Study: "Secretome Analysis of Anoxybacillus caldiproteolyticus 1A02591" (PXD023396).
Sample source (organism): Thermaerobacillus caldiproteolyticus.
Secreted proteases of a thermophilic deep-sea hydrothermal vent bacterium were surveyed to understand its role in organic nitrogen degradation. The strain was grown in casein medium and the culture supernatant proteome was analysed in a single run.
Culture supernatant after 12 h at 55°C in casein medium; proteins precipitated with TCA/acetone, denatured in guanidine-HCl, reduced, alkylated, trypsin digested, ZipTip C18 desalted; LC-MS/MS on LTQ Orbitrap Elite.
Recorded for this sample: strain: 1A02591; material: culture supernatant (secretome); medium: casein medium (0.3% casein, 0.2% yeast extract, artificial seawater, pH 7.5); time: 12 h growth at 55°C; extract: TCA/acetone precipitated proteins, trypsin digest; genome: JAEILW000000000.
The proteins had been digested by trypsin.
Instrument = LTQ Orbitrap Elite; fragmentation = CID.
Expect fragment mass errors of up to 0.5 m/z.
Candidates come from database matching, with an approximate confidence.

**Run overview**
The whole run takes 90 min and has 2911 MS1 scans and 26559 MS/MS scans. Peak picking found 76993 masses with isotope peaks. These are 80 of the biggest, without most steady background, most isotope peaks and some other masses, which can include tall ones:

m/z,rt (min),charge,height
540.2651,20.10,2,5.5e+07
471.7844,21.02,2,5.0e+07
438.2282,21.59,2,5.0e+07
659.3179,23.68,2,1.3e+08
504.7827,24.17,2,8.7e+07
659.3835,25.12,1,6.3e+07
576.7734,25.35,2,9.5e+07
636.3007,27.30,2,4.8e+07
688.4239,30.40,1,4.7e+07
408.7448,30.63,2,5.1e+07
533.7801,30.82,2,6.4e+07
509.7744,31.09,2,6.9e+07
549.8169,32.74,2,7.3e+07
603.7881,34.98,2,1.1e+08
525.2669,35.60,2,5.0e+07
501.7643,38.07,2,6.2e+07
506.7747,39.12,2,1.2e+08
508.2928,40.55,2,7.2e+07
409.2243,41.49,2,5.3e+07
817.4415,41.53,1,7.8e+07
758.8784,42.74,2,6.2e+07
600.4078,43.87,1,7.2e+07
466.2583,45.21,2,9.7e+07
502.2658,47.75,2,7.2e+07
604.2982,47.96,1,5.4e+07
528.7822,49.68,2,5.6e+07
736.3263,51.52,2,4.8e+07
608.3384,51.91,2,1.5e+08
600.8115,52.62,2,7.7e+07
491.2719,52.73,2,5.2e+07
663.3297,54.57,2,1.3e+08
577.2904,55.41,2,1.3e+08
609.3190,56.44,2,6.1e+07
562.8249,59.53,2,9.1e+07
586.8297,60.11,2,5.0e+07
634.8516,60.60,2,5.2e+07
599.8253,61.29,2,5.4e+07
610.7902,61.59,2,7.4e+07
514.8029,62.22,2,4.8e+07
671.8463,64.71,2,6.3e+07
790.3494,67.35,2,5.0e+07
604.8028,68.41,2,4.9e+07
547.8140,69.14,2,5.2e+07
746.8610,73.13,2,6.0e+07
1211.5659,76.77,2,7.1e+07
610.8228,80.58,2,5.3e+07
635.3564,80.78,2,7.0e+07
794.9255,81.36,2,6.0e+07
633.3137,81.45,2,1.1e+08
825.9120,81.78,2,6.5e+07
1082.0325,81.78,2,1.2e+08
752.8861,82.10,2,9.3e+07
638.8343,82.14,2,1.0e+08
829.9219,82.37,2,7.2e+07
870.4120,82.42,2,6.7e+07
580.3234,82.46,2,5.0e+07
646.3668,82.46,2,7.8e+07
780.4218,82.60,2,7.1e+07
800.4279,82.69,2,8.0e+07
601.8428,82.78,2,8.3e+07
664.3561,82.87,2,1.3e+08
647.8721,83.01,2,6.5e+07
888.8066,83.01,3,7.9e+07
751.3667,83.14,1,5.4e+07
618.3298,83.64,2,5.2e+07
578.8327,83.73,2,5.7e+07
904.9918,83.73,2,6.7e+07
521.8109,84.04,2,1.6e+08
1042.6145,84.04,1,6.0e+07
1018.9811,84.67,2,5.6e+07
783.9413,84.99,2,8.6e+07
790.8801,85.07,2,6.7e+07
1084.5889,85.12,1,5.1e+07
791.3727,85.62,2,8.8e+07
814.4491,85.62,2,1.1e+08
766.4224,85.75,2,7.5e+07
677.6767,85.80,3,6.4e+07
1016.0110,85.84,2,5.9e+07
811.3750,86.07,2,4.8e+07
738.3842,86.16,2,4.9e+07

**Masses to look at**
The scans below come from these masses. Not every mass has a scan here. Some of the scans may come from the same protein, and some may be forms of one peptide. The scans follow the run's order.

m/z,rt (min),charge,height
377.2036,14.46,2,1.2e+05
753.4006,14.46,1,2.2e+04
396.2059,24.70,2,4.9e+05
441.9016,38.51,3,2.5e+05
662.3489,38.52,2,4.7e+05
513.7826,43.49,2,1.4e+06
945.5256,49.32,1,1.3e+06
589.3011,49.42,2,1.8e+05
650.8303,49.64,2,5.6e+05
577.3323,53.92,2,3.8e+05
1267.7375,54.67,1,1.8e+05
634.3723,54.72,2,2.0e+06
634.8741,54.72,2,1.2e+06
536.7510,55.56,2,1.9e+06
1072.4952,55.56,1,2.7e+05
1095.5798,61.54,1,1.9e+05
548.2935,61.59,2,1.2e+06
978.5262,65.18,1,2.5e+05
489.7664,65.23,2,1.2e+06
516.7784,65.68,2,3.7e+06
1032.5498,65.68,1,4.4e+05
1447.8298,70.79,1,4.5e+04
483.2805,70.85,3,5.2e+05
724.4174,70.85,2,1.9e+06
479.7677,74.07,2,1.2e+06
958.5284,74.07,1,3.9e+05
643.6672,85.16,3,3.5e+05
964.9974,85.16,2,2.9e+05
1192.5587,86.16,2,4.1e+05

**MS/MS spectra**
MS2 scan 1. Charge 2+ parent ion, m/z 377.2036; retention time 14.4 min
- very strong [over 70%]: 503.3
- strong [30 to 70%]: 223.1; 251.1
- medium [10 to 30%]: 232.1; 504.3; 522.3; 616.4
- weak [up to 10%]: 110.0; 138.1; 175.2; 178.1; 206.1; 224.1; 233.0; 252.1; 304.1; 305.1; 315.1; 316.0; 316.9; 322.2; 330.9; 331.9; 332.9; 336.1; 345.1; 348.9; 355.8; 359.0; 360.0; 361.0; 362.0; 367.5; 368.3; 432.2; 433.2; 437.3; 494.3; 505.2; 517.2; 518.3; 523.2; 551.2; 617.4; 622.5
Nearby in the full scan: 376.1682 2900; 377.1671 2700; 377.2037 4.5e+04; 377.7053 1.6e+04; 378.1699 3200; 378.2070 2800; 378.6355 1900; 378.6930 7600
Candidates, best first: {"HIAAEGR": "99%"}
From: Nitrilase (HNR31_002648, A0A7V9Z867, Thermaerobacillus caldiproteolyticus)
Peak annotations: 223.1: a2, 232.1: y2, 251.1: b2, 304.1: b3-H2O, 322.2: b3, 368.3: precursor-H2O^2, 432.2: y4, 433.2: y4 isotope, 503.3: y5, 522.3: b5, 523.2: b5 isotope, 616.4: y6, 617.4: y6 isotope

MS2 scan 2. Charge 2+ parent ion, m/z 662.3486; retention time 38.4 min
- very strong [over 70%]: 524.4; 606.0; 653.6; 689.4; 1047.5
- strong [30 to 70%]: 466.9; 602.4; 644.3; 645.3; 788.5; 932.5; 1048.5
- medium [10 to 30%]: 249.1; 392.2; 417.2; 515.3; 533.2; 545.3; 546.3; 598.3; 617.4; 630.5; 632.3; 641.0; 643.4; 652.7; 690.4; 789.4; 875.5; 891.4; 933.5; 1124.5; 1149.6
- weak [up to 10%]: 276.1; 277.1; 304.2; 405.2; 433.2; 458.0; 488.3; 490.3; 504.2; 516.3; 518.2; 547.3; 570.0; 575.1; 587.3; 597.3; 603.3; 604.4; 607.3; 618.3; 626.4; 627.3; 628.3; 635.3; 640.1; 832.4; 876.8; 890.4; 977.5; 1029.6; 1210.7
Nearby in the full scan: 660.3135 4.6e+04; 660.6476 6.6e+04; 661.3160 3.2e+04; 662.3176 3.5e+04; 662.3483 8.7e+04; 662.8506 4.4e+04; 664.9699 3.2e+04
Candidates, best first: {"IYDGSVSGKLER": "99%"}
From: ATP synthase subunit delta (atpH, A0A7W0BZU4, Thermaerobacillus caldiproteolyticus)
Peak annotations: 249.1: a2, 277.1: b2, 304.2: y2, 392.2: b3, 417.2: y3, 466.9: y9^2, 515.3: y10-H2O^2, 518.2: b5-H2O, 524.4: y10^2, 545.3: y4, 602.4: y5, 603.3: y5 isotope, 606.0: y11^2, 617.4: b6-H2O, 635.3: b6, 653.6: precursor-H2O^2, 689.4: y6, 690.4: y6 isotope, 788.5: y7, 789.4: y7 isotope, 875.5: y8, 890.4: b9-NH3, 932.5: y9, 933.5: y9 isotope, 1029.6: y10-H2O, 1047.5: y10, 1048.5: y10 isotope, 1149.6: b11, 1210.7: y11

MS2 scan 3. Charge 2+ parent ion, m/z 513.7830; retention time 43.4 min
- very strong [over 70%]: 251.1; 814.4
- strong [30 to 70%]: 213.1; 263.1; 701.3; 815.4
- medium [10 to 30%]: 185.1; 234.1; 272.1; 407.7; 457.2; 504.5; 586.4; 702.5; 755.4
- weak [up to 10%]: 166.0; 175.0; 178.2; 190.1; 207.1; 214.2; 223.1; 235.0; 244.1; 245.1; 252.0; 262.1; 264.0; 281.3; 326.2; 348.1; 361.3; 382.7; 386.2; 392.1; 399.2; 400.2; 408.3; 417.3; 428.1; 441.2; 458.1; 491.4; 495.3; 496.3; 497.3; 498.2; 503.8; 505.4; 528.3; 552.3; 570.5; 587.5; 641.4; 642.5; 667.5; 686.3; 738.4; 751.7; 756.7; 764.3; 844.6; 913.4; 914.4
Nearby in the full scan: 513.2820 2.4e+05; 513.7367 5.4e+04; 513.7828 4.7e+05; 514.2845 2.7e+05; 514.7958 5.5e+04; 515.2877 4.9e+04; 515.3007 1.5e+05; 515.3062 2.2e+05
Candidates, best first: none found

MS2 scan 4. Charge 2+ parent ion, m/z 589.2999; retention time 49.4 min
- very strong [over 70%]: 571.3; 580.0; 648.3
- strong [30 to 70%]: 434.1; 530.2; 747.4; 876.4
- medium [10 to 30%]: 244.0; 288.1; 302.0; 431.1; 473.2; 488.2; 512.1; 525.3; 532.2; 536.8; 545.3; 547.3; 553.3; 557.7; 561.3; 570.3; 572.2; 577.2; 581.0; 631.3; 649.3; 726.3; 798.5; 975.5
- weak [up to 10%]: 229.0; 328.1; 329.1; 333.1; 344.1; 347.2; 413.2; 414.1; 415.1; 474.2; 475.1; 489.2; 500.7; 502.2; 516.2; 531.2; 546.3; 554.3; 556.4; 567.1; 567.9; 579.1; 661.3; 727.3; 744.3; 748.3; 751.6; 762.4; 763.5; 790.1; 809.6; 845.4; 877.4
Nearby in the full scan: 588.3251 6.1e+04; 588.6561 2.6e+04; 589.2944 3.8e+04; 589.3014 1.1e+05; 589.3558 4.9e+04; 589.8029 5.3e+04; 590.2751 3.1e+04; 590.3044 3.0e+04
Candidates, best first: {"SDVEVTITEGK": "99%"}
From: Pseudouridine synthase (HNR31_000617, A0A7W0BXR8, Thermaerobacillus caldiproteolyticus)
Peak annotations: 302.0: b3, 333.1: y3, 413.2: b4-H2O, 431.1: b4, 434.1: y4, 488.2: y9^2, 502.2: a5, 512.1: b5-H2O, 530.2: b5, 531.2: b5 isotope, 547.3: y5, 580.0: precursor-H2O^2, 631.3: b6 or y6-NH3, 648.3: y6, 649.3: y6 isotope, 726.3: b7-H2O, 727.3: b7-H2O isotope, 744.3: b7, 747.4: y7, 748.3: y7 isotope, 845.4: b8, 876.4: y8, 877.4: y8 isotope, 975.5: y9

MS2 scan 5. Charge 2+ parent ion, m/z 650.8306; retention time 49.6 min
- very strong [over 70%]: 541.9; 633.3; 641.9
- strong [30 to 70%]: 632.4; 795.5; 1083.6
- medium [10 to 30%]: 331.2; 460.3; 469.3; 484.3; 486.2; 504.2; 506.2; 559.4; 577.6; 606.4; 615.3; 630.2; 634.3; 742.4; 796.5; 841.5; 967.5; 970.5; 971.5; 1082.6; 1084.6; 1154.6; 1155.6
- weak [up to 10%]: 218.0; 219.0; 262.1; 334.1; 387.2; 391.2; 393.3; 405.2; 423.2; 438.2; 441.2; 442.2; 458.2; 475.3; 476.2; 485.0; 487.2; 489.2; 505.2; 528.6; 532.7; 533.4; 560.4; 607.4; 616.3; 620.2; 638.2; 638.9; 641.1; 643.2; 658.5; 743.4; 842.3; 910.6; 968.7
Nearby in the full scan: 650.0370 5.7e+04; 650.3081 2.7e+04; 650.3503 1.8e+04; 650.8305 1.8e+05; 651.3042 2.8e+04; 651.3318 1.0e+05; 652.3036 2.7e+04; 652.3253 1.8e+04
Candidates, best first: {"FADGDHVVEIAK": "99%"}
From: Tripeptide aminopeptidase (HNR31_000117, A0A7V9Z3L8, Thermaerobacillus caldiproteolyticus)
Peak annotations: 218.0: y2, 331.2: y3, 334.1: b3, 391.2: b4, 442.2: y4-H2O, 460.3: y4, 475.3: y9-H2O^2, 484.3: y9^2, 489.2: b5-NH3, 506.2: b5, 541.9: y10^2, 559.4: y5, 560.4: y5 isotope, 577.6: y11^2, 615.3: a6, 641.9: precursor-H2O^2, 643.2: b6, 658.5: y6, 742.4: b7, 743.4: b7 isotope, 795.5: y7, 796.5: y7 isotope, 841.5: b8, 842.3: b8 isotope, 910.6: y8, 967.5: y9, 968.7: y9 isotope, 970.5: b9, 971.5: b9 isotope, 1082.6: y10, 1083.6: b10, 1084.6: b10 isotope, 1154.6: b11, 1155.6: b11 isotope

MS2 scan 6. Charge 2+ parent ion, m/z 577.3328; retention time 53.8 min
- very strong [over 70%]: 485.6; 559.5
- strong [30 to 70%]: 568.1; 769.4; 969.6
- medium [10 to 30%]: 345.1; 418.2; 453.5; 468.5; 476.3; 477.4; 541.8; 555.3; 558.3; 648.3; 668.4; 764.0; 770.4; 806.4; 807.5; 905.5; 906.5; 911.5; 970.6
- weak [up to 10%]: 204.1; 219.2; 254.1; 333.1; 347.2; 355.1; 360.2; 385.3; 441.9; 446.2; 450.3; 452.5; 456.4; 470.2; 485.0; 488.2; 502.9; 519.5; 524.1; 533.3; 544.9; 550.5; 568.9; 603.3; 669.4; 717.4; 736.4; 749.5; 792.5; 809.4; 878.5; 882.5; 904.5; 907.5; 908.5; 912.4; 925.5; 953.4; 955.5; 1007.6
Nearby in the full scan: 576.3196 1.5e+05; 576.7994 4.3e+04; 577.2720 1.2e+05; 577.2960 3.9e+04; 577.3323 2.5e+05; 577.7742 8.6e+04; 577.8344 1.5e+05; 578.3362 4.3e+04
Candidates, best first: {"AISLTLHAAEK": "99%"}
From: Nitrilase (HNR31_002648, A0A7V9Z867, Thermaerobacillus caldiproteolyticus)
Peak annotations: 254.1: b3-H2O, 347.2: y3, 385.3: b4, 418.2: y4, 441.9: y8^2, 476.3: y9-H2O^2, 485.6: y9^2, 541.8: y10^2, 555.3: y5, 568.1: precursor-H2O^2, 668.4: y6, 669.4: y6 isotope, 736.4: b7, 769.4: y7, 770.4: y7 isotope, 807.5: b8, 878.5: b9, 882.5: y8, 969.6: y9, 970.6: y9 isotope, 1007.6: b10

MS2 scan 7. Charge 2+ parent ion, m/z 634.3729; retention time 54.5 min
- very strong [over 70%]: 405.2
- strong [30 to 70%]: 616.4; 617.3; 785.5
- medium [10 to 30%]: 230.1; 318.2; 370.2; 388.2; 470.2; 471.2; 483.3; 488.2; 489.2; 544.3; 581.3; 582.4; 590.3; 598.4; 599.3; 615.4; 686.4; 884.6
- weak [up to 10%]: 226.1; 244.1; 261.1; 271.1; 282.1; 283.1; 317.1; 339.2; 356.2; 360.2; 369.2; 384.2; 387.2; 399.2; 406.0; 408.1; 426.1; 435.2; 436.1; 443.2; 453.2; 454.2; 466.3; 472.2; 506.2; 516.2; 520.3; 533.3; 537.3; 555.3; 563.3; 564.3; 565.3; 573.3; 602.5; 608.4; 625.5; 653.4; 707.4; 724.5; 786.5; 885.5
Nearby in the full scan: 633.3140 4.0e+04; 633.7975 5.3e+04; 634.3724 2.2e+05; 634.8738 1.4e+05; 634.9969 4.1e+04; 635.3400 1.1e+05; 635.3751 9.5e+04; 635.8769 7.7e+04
Candidates, best first: {"VGNIVVAAPTQAK": "99%"}
From: Tripeptide aminopeptidase (HNR31_000117, A0A7V9Z3L8, Thermaerobacillus caldiproteolyticus)
Peak annotations: 271.1: b3, 356.2: a4, 384.2: b4, 466.3: b5-NH3, 483.3: b5, 544.3: y5, 564.3: b6-H2O, 565.3: b6-NH3, 598.4: y6-NH3, 615.4: y6, 653.4: b7, 686.4: y7, 707.4: b8-NH3, 724.5: b8, 785.5: y8, 786.5: y8 isotope, 884.6: y9, 885.5: y9 isotope

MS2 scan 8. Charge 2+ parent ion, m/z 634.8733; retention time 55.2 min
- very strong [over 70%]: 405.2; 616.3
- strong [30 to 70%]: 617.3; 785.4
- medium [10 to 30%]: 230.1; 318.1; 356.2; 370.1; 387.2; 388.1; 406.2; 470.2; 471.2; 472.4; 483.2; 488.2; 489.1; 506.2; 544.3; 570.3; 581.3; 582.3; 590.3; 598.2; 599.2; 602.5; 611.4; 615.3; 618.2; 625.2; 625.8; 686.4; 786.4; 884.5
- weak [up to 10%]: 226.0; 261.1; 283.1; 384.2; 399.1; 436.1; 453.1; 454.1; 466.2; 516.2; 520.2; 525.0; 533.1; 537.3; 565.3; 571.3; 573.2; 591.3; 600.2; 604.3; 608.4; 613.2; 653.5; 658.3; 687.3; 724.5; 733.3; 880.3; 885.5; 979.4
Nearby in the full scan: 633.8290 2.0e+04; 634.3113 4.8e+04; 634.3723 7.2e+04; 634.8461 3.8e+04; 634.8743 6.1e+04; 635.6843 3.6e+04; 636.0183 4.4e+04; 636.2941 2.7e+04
Candidates, best first: {"VGNIVVAAPTQAK at M+1": "85%"}
From: Tripeptide aminopeptidase (HNR31_000117, A0A7V9Z3L8, Thermaerobacillus caldiproteolyticus)
Peak annotations: 356.2: a4, 384.2: b4, 466.2: b5-NH3, 483.2: b5, 544.3: y5, 565.3: b6-NH3, 598.2: y6-NH3, 615.3: y6, 653.5: b7, 686.4: y7, 687.3: y7 isotope, 724.5: b8, 785.4: y8, 786.4: y8 isotope, 884.5: y9, 885.5: y9 isotope

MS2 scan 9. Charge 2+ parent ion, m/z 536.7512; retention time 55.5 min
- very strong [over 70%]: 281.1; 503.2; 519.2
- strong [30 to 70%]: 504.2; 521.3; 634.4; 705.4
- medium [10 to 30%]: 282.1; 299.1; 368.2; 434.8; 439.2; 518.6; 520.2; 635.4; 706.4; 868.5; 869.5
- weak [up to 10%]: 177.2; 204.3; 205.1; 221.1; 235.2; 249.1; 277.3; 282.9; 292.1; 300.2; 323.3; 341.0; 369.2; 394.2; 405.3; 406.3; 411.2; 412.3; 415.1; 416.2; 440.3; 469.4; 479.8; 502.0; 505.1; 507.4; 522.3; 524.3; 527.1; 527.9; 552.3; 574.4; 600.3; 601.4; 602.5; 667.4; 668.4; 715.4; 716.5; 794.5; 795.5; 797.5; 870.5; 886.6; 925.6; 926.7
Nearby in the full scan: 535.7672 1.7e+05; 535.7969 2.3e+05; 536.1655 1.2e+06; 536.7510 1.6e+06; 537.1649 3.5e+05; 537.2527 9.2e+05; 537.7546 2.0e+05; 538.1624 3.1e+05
Candidates, best first: {"FGYALDSDGK": "99%"}
From: Tripeptide aminopeptidase (HNR31_000117, A0A7V9Z3L8, Thermaerobacillus caldiproteolyticus)
Peak annotations: 177.2: a2, 204.3: y2, 205.1: b2, 368.2: b3, 369.2: b3 isotope, 406.3: y4, 411.2: a4, 434.8: y8^2, 439.2: b4, 440.3: b4 isotope, 521.3: y5, 522.3: y5 isotope, 524.3: a5, 527.9: precursor-H2O^2, 552.3: b5, 634.4: y6, 635.4: y6 isotope, 667.4: b6, 668.4: b6 isotope, 705.4: y7, 706.4: y7 isotope, 868.5: y8, 869.5: b8, 870.5: b8 isotope, 925.6: y9, 926.7: y9 isotope

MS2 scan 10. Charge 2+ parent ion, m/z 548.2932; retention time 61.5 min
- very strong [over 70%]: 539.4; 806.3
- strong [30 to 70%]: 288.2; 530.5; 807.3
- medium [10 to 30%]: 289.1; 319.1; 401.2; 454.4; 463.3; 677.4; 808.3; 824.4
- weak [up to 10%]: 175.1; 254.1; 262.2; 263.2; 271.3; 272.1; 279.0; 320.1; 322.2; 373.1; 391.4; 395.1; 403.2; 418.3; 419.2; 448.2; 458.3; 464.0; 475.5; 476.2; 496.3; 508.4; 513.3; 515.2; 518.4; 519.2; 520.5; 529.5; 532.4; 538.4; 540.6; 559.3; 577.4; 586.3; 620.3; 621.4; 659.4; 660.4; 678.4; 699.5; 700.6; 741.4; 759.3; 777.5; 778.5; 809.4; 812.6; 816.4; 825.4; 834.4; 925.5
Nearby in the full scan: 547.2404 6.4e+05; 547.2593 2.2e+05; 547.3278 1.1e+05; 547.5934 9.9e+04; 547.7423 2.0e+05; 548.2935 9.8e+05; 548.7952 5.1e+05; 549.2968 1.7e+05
Candidates, best first: {"GLTFGTTVGSR": "99%"}
From: Nitrilase (HNR31_002648, A0A7V9Z867, Thermaerobacillus caldiproteolyticus)
Peak annotations: 175.1: y1, 254.1: b3-H2O, 262.2: y2, 272.1: b3, 319.1: y3, 401.2: b4-H2O or y4-NH3, 418.3: y4, 419.2: b4, 454.4: y9-H2O^2, 458.3: b5-H2O, 463.3: y9^2, 476.2: b5, 519.2: y5, 539.4: precursor-H2O^2, 559.3: b6-H2O, 577.4: b6, 620.3: y6, 621.4: y6 isotope, 659.4: y7-H2O, 677.4: y7, 678.4: b7, 759.3: b8-H2O, 777.5: b8, 778.5: b8 isotope, 816.4: b9-H2O, 824.4: y8, 825.4: y8 isotope, 834.4: b9, 925.5: y9

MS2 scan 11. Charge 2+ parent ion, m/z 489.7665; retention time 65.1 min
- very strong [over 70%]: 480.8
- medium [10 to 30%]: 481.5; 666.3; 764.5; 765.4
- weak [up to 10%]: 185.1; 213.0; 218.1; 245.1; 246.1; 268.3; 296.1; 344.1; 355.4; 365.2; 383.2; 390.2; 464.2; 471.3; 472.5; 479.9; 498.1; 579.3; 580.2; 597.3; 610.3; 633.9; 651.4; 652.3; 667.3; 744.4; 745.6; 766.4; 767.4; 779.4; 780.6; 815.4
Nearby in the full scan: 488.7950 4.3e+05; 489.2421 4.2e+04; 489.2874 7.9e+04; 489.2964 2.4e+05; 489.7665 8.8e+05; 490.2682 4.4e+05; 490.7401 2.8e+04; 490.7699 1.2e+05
Candidates, best first: {"QALSDVFAK": "99%"}
From: ATP synthase subunit delta (atpH, A0A7W0BZU4, Thermaerobacillus caldiproteolyticus)
Peak annotations: 218.1: y2, 296.1: b3-NH3, 365.2: y3, 383.2: b4-NH3, 390.2: y7^2, 464.2: y4, 480.8: precursor-H2O^2, 481.5: precursor-NH3^2, 579.3: y5, 580.2: y5 isotope, 597.3: b6-NH3, 666.3: y6, 667.3: y6 isotope, 744.4: b7-NH3, 745.6: b7-NH3 isotope, 779.4: y7, 815.4: b8-NH3

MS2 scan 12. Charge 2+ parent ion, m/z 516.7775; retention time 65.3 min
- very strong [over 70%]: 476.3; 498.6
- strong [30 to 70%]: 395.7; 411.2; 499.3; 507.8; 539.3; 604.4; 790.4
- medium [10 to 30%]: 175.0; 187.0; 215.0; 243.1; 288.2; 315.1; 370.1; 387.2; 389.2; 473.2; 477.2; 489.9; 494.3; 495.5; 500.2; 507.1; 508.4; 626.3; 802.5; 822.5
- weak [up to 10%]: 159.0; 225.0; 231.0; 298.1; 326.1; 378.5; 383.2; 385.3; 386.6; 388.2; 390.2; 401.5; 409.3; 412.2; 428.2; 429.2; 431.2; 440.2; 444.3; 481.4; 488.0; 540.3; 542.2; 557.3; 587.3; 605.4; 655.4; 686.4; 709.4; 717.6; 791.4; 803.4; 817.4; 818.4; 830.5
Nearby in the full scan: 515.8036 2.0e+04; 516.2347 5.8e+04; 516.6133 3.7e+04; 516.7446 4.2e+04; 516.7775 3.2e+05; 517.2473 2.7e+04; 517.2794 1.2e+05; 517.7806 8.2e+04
Candidates, best first: {"ELWQSTIR": "99%"}
From: Nitrilase (HNR31_002648, A0A7V9Z867, Thermaerobacillus caldiproteolyticus)
Peak annotations: 159.0: imm(W), 175.0: y1, 215.0: a2, 225.0: b2-H2O, 243.1: b2, 288.2: y2, 389.2: y3, 390.2: y3 isotope, 395.7: y6^2, 411.2: b3-H2O, 429.2: b3, 476.3: y4, 477.2: y4 isotope, 507.8: precursor-H2O^2, 539.3: b4-H2O, 557.3: b4, 587.3: y5-NH3, 604.4: y5, 605.4: y5 isotope, 626.3: b5-H2O, 790.4: y6, 791.4: y6 isotope

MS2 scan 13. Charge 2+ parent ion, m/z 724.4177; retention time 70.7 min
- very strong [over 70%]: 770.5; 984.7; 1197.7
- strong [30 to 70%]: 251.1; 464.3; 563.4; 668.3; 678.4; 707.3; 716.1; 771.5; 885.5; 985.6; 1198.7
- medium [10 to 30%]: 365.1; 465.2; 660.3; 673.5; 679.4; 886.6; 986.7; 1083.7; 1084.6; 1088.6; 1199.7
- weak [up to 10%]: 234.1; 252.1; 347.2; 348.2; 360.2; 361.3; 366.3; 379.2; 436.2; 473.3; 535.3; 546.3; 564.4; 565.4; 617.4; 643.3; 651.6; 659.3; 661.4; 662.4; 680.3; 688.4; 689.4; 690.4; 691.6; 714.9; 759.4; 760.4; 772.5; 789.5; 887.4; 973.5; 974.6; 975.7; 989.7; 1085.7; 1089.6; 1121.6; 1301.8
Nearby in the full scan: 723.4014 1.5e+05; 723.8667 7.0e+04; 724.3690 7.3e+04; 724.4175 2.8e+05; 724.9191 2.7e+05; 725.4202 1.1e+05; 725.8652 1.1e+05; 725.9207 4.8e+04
Candidates, best first: {"IHNVVDPSLIGGVK": "99%"}
From: ATP synthase subunit delta (atpH, A0A7W0BZU4, Thermaerobacillus caldiproteolyticus)
Peak annotations: 251.1: b2, 347.2: b3-H2O, 348.2: b3-NH3, 360.2: y4, 365.1: b3, 366.3: b3 isotope, 436.2: a4, 464.3: b4, 465.2: b4 isotope, 473.3: y5, 535.3: a5, 546.3: b5-NH3, 563.4: b5, 564.4: b5 isotope, 660.3: b6-H2O, 668.3: y13^2, 673.5: y7, 678.4: b6, 679.4: b6 isotope, 770.5: y8, 771.5: y8 isotope, 885.5: y9, 886.6: y9 isotope, 984.7: y10, 985.6: y10 isotope, 1083.7: y11, 1084.6: y11 isotope, 1088.6: b10, 1089.6: b10 isotope, 1197.7: y12, 1198.7: y12 isotope, 1301.8: b13

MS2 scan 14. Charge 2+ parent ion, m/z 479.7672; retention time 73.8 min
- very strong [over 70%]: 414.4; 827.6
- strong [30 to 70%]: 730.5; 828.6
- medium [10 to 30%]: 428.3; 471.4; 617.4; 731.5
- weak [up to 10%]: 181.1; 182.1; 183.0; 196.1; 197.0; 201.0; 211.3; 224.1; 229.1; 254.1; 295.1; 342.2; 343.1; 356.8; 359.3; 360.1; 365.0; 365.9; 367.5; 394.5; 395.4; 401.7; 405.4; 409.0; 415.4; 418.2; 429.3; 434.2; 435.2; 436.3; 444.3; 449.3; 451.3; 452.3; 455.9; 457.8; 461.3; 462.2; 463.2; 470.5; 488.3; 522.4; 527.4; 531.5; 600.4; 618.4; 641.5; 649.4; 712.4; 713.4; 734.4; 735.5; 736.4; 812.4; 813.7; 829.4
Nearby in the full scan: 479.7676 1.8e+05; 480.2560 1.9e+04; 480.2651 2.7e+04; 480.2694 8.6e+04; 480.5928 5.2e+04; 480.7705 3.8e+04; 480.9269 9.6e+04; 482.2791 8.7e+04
Candidates, best first: {"MPIEELVK": "99%"}
From: Tripeptide aminopeptidase (HNR31_000117, A0A7V9Z3L8, Thermaerobacillus caldiproteolyticus)
Peak annotations: 229.1: b2, 342.2: b3, 359.3: y3, 365.9: y6^2, 414.4: y7^2, 488.3: y4, 617.4: y5, 618.4: y5 isotope, 730.5: y6, 731.5: y6 isotope, 812.4: b7, 827.6: y7, 828.6: y7 isotope

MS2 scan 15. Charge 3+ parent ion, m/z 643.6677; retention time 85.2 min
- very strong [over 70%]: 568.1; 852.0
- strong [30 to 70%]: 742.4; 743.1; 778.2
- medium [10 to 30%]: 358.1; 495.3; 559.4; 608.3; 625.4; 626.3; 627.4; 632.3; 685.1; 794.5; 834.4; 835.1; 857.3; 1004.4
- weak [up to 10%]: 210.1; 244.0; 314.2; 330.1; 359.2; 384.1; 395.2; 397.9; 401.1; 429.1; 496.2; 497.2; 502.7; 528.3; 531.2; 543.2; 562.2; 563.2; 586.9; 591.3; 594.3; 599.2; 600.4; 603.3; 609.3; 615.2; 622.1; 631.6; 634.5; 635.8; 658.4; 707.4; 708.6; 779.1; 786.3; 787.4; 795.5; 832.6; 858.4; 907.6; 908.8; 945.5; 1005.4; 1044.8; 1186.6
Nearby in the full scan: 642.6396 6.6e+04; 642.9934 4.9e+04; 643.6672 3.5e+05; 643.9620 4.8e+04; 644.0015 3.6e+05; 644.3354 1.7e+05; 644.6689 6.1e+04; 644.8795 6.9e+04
Candidates, best first: {"QVFADNEAFLSVLNHPK": "99%"}
From: ATP synthase subunit delta (atpH, A0A7W0BZU4, Thermaerobacillus caldiproteolyticus)
Peak annotations: 210.1: b2-H2O, 358.1: b3-NH3, 359.2: b3-NH3 isotope, 495.3: y4, 496.2: y4 isotope, 543.2: b5-H2O, 559.4: b10-H2O^2, 568.1: y15^3 or b10^2, 591.3: y5-NH3, 608.3: y5, 609.3: y5 isotope, 685.1: y12^2, 707.4: y6, 708.6: y6 isotope, 742.4: y13^2, 778.2: y14^2, 786.3: b7-H2O, 794.5: y7, 795.5: y7 isotope, 834.4: b15-H2O^2, 857.3: b8-H2O, 907.6: y8, 1004.4: b9-H2O, 1005.4: b9-H2O isotope

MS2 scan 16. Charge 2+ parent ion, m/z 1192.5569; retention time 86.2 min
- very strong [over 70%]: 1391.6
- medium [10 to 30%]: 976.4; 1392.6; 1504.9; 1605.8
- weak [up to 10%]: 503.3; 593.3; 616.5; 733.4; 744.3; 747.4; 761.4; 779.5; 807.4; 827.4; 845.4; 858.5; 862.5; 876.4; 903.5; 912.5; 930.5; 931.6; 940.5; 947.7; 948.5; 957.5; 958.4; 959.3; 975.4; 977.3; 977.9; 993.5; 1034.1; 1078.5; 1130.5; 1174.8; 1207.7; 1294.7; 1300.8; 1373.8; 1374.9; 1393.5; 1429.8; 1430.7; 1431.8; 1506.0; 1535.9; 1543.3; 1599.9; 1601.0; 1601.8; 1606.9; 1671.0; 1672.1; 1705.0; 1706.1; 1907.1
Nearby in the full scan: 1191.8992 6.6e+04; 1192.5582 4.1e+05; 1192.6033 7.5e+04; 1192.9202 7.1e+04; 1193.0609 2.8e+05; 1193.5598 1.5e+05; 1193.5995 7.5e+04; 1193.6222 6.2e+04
Candidates, best first: {"YWENSVTLPSETTEMLGEAAR": "99%"}
From: Nitrilase (HNR31_002648, A0A7V9Z867, Thermaerobacillus caldiproteolyticus)
Peak annotations: 503.3: y5, 616.5: y6, 747.4: y7, 876.4: y8, 975.4: b8-H2O, 976.4: b8-NH3, 977.3: b8-NH3 isotope, 993.5: b8, 1078.5: y10, 1294.7: y12, 1391.6: y13, 1392.6: y13 isotope, 1504.9: y14, 1506.0: y14 isotope, 1605.8: y15, 1606.9: y15 isotope, 1705.0: y16, 1706.1: y16 isotope

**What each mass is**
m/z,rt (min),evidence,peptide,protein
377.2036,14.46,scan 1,HIAAEGR,Nitrilase (A0A7V9Z867)
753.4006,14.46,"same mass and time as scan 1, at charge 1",HIAAEGR,Nitrilase (A0A7V9Z867)
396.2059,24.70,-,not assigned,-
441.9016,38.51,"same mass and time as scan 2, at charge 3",IYDGSVSGKLER,atpH
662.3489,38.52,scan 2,IYDGSVSGKLER,atpH
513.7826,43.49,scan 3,not assigned,-
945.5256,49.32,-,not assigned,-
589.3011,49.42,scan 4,SDVEVTITEGK,Pseudouridine synthase (A0A7W0BXR8)
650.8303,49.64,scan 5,FADGDHVVEIAK,Tripeptide aminopeptidase (A0A7V9Z3L8)
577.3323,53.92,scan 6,AISLTLHAAEK,Nitrilase (A0A7V9Z867)
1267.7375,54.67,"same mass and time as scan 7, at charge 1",VGNIVVAAPTQAK,Tripeptide aminopeptidase (A0A7V9Z3L8)
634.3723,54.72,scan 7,VGNIVVAAPTQAK,Tripeptide aminopeptidase (A0A7V9Z3L8)
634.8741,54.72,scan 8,VGNIVVAAPTQAK at M+1,Tripeptide aminopeptidase (A0A7V9Z3L8)
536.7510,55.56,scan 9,FGYALDSDGK,Tripeptide aminopeptidase (A0A7V9Z3L8)
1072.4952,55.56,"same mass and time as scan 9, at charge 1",FGYALDSDGK,Tripeptide aminopeptidase (A0A7V9Z3L8)
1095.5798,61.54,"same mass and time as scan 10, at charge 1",GLTFGTTVGSR,Nitrilase (A0A7V9Z867)
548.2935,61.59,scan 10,GLTFGTTVGSR,Nitrilase (A0A7V9Z867)
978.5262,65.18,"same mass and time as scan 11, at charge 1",QALSDVFAK,atpH
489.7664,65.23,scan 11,QALSDVFAK,atpH
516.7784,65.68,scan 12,ELWQSTIR,Nitrilase (A0A7V9Z867)
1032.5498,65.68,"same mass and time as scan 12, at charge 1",ELWQSTIR,Nitrilase (A0A7V9Z867)
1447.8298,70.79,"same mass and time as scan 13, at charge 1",IHNVVDPSLIGGVK,atpH
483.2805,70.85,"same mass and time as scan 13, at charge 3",IHNVVDPSLIGGVK,atpH
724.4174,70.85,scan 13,IHNVVDPSLIGGVK,atpH
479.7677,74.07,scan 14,MPIEELVK,Tripeptide aminopeptidase (A0A7V9Z3L8)
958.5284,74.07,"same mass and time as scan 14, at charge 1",MPIEELVK,Tripeptide aminopeptidase (A0A7V9Z3L8)
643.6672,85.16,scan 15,QVFADNEAFLSVLNHPK,atpH
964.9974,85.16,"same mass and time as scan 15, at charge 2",QVFADNEAFLSVLNHPK,atpH
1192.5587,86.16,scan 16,YWENSVTLPSETTEMLGEAAR,Nitrilase (A0A7V9Z867)

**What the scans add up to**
- Scans 1, 6, 10, 12 and 16: 5 peptides of Nitrilase (HNR31_002648, A0A7V9Z867, Thermaerobacillus caldiproteolyticus). These scans cover residues 29-39, 57-67, 78-98 and 202-216 of its 328 residues.
- Scans 2, 11, 13 and 15: 4 peptides of ATP synthase subunit delta (atpH, A0A7W0BZU4, Thermaerobacillus caldiproteolyticus). These scans cover residues 36-52, 123-131, 140-153 and 160-171 of its 178 residues.
- Scans 5, 7, 8, 9 and 14: 4 peptides of Tripeptide aminopeptidase (HNR31_000117, A0A7V9Z3L8, Thermaerobacillus caldiproteolyticus). These scans cover residues 159-181, 292-303 and 351-358 of its 372 residues.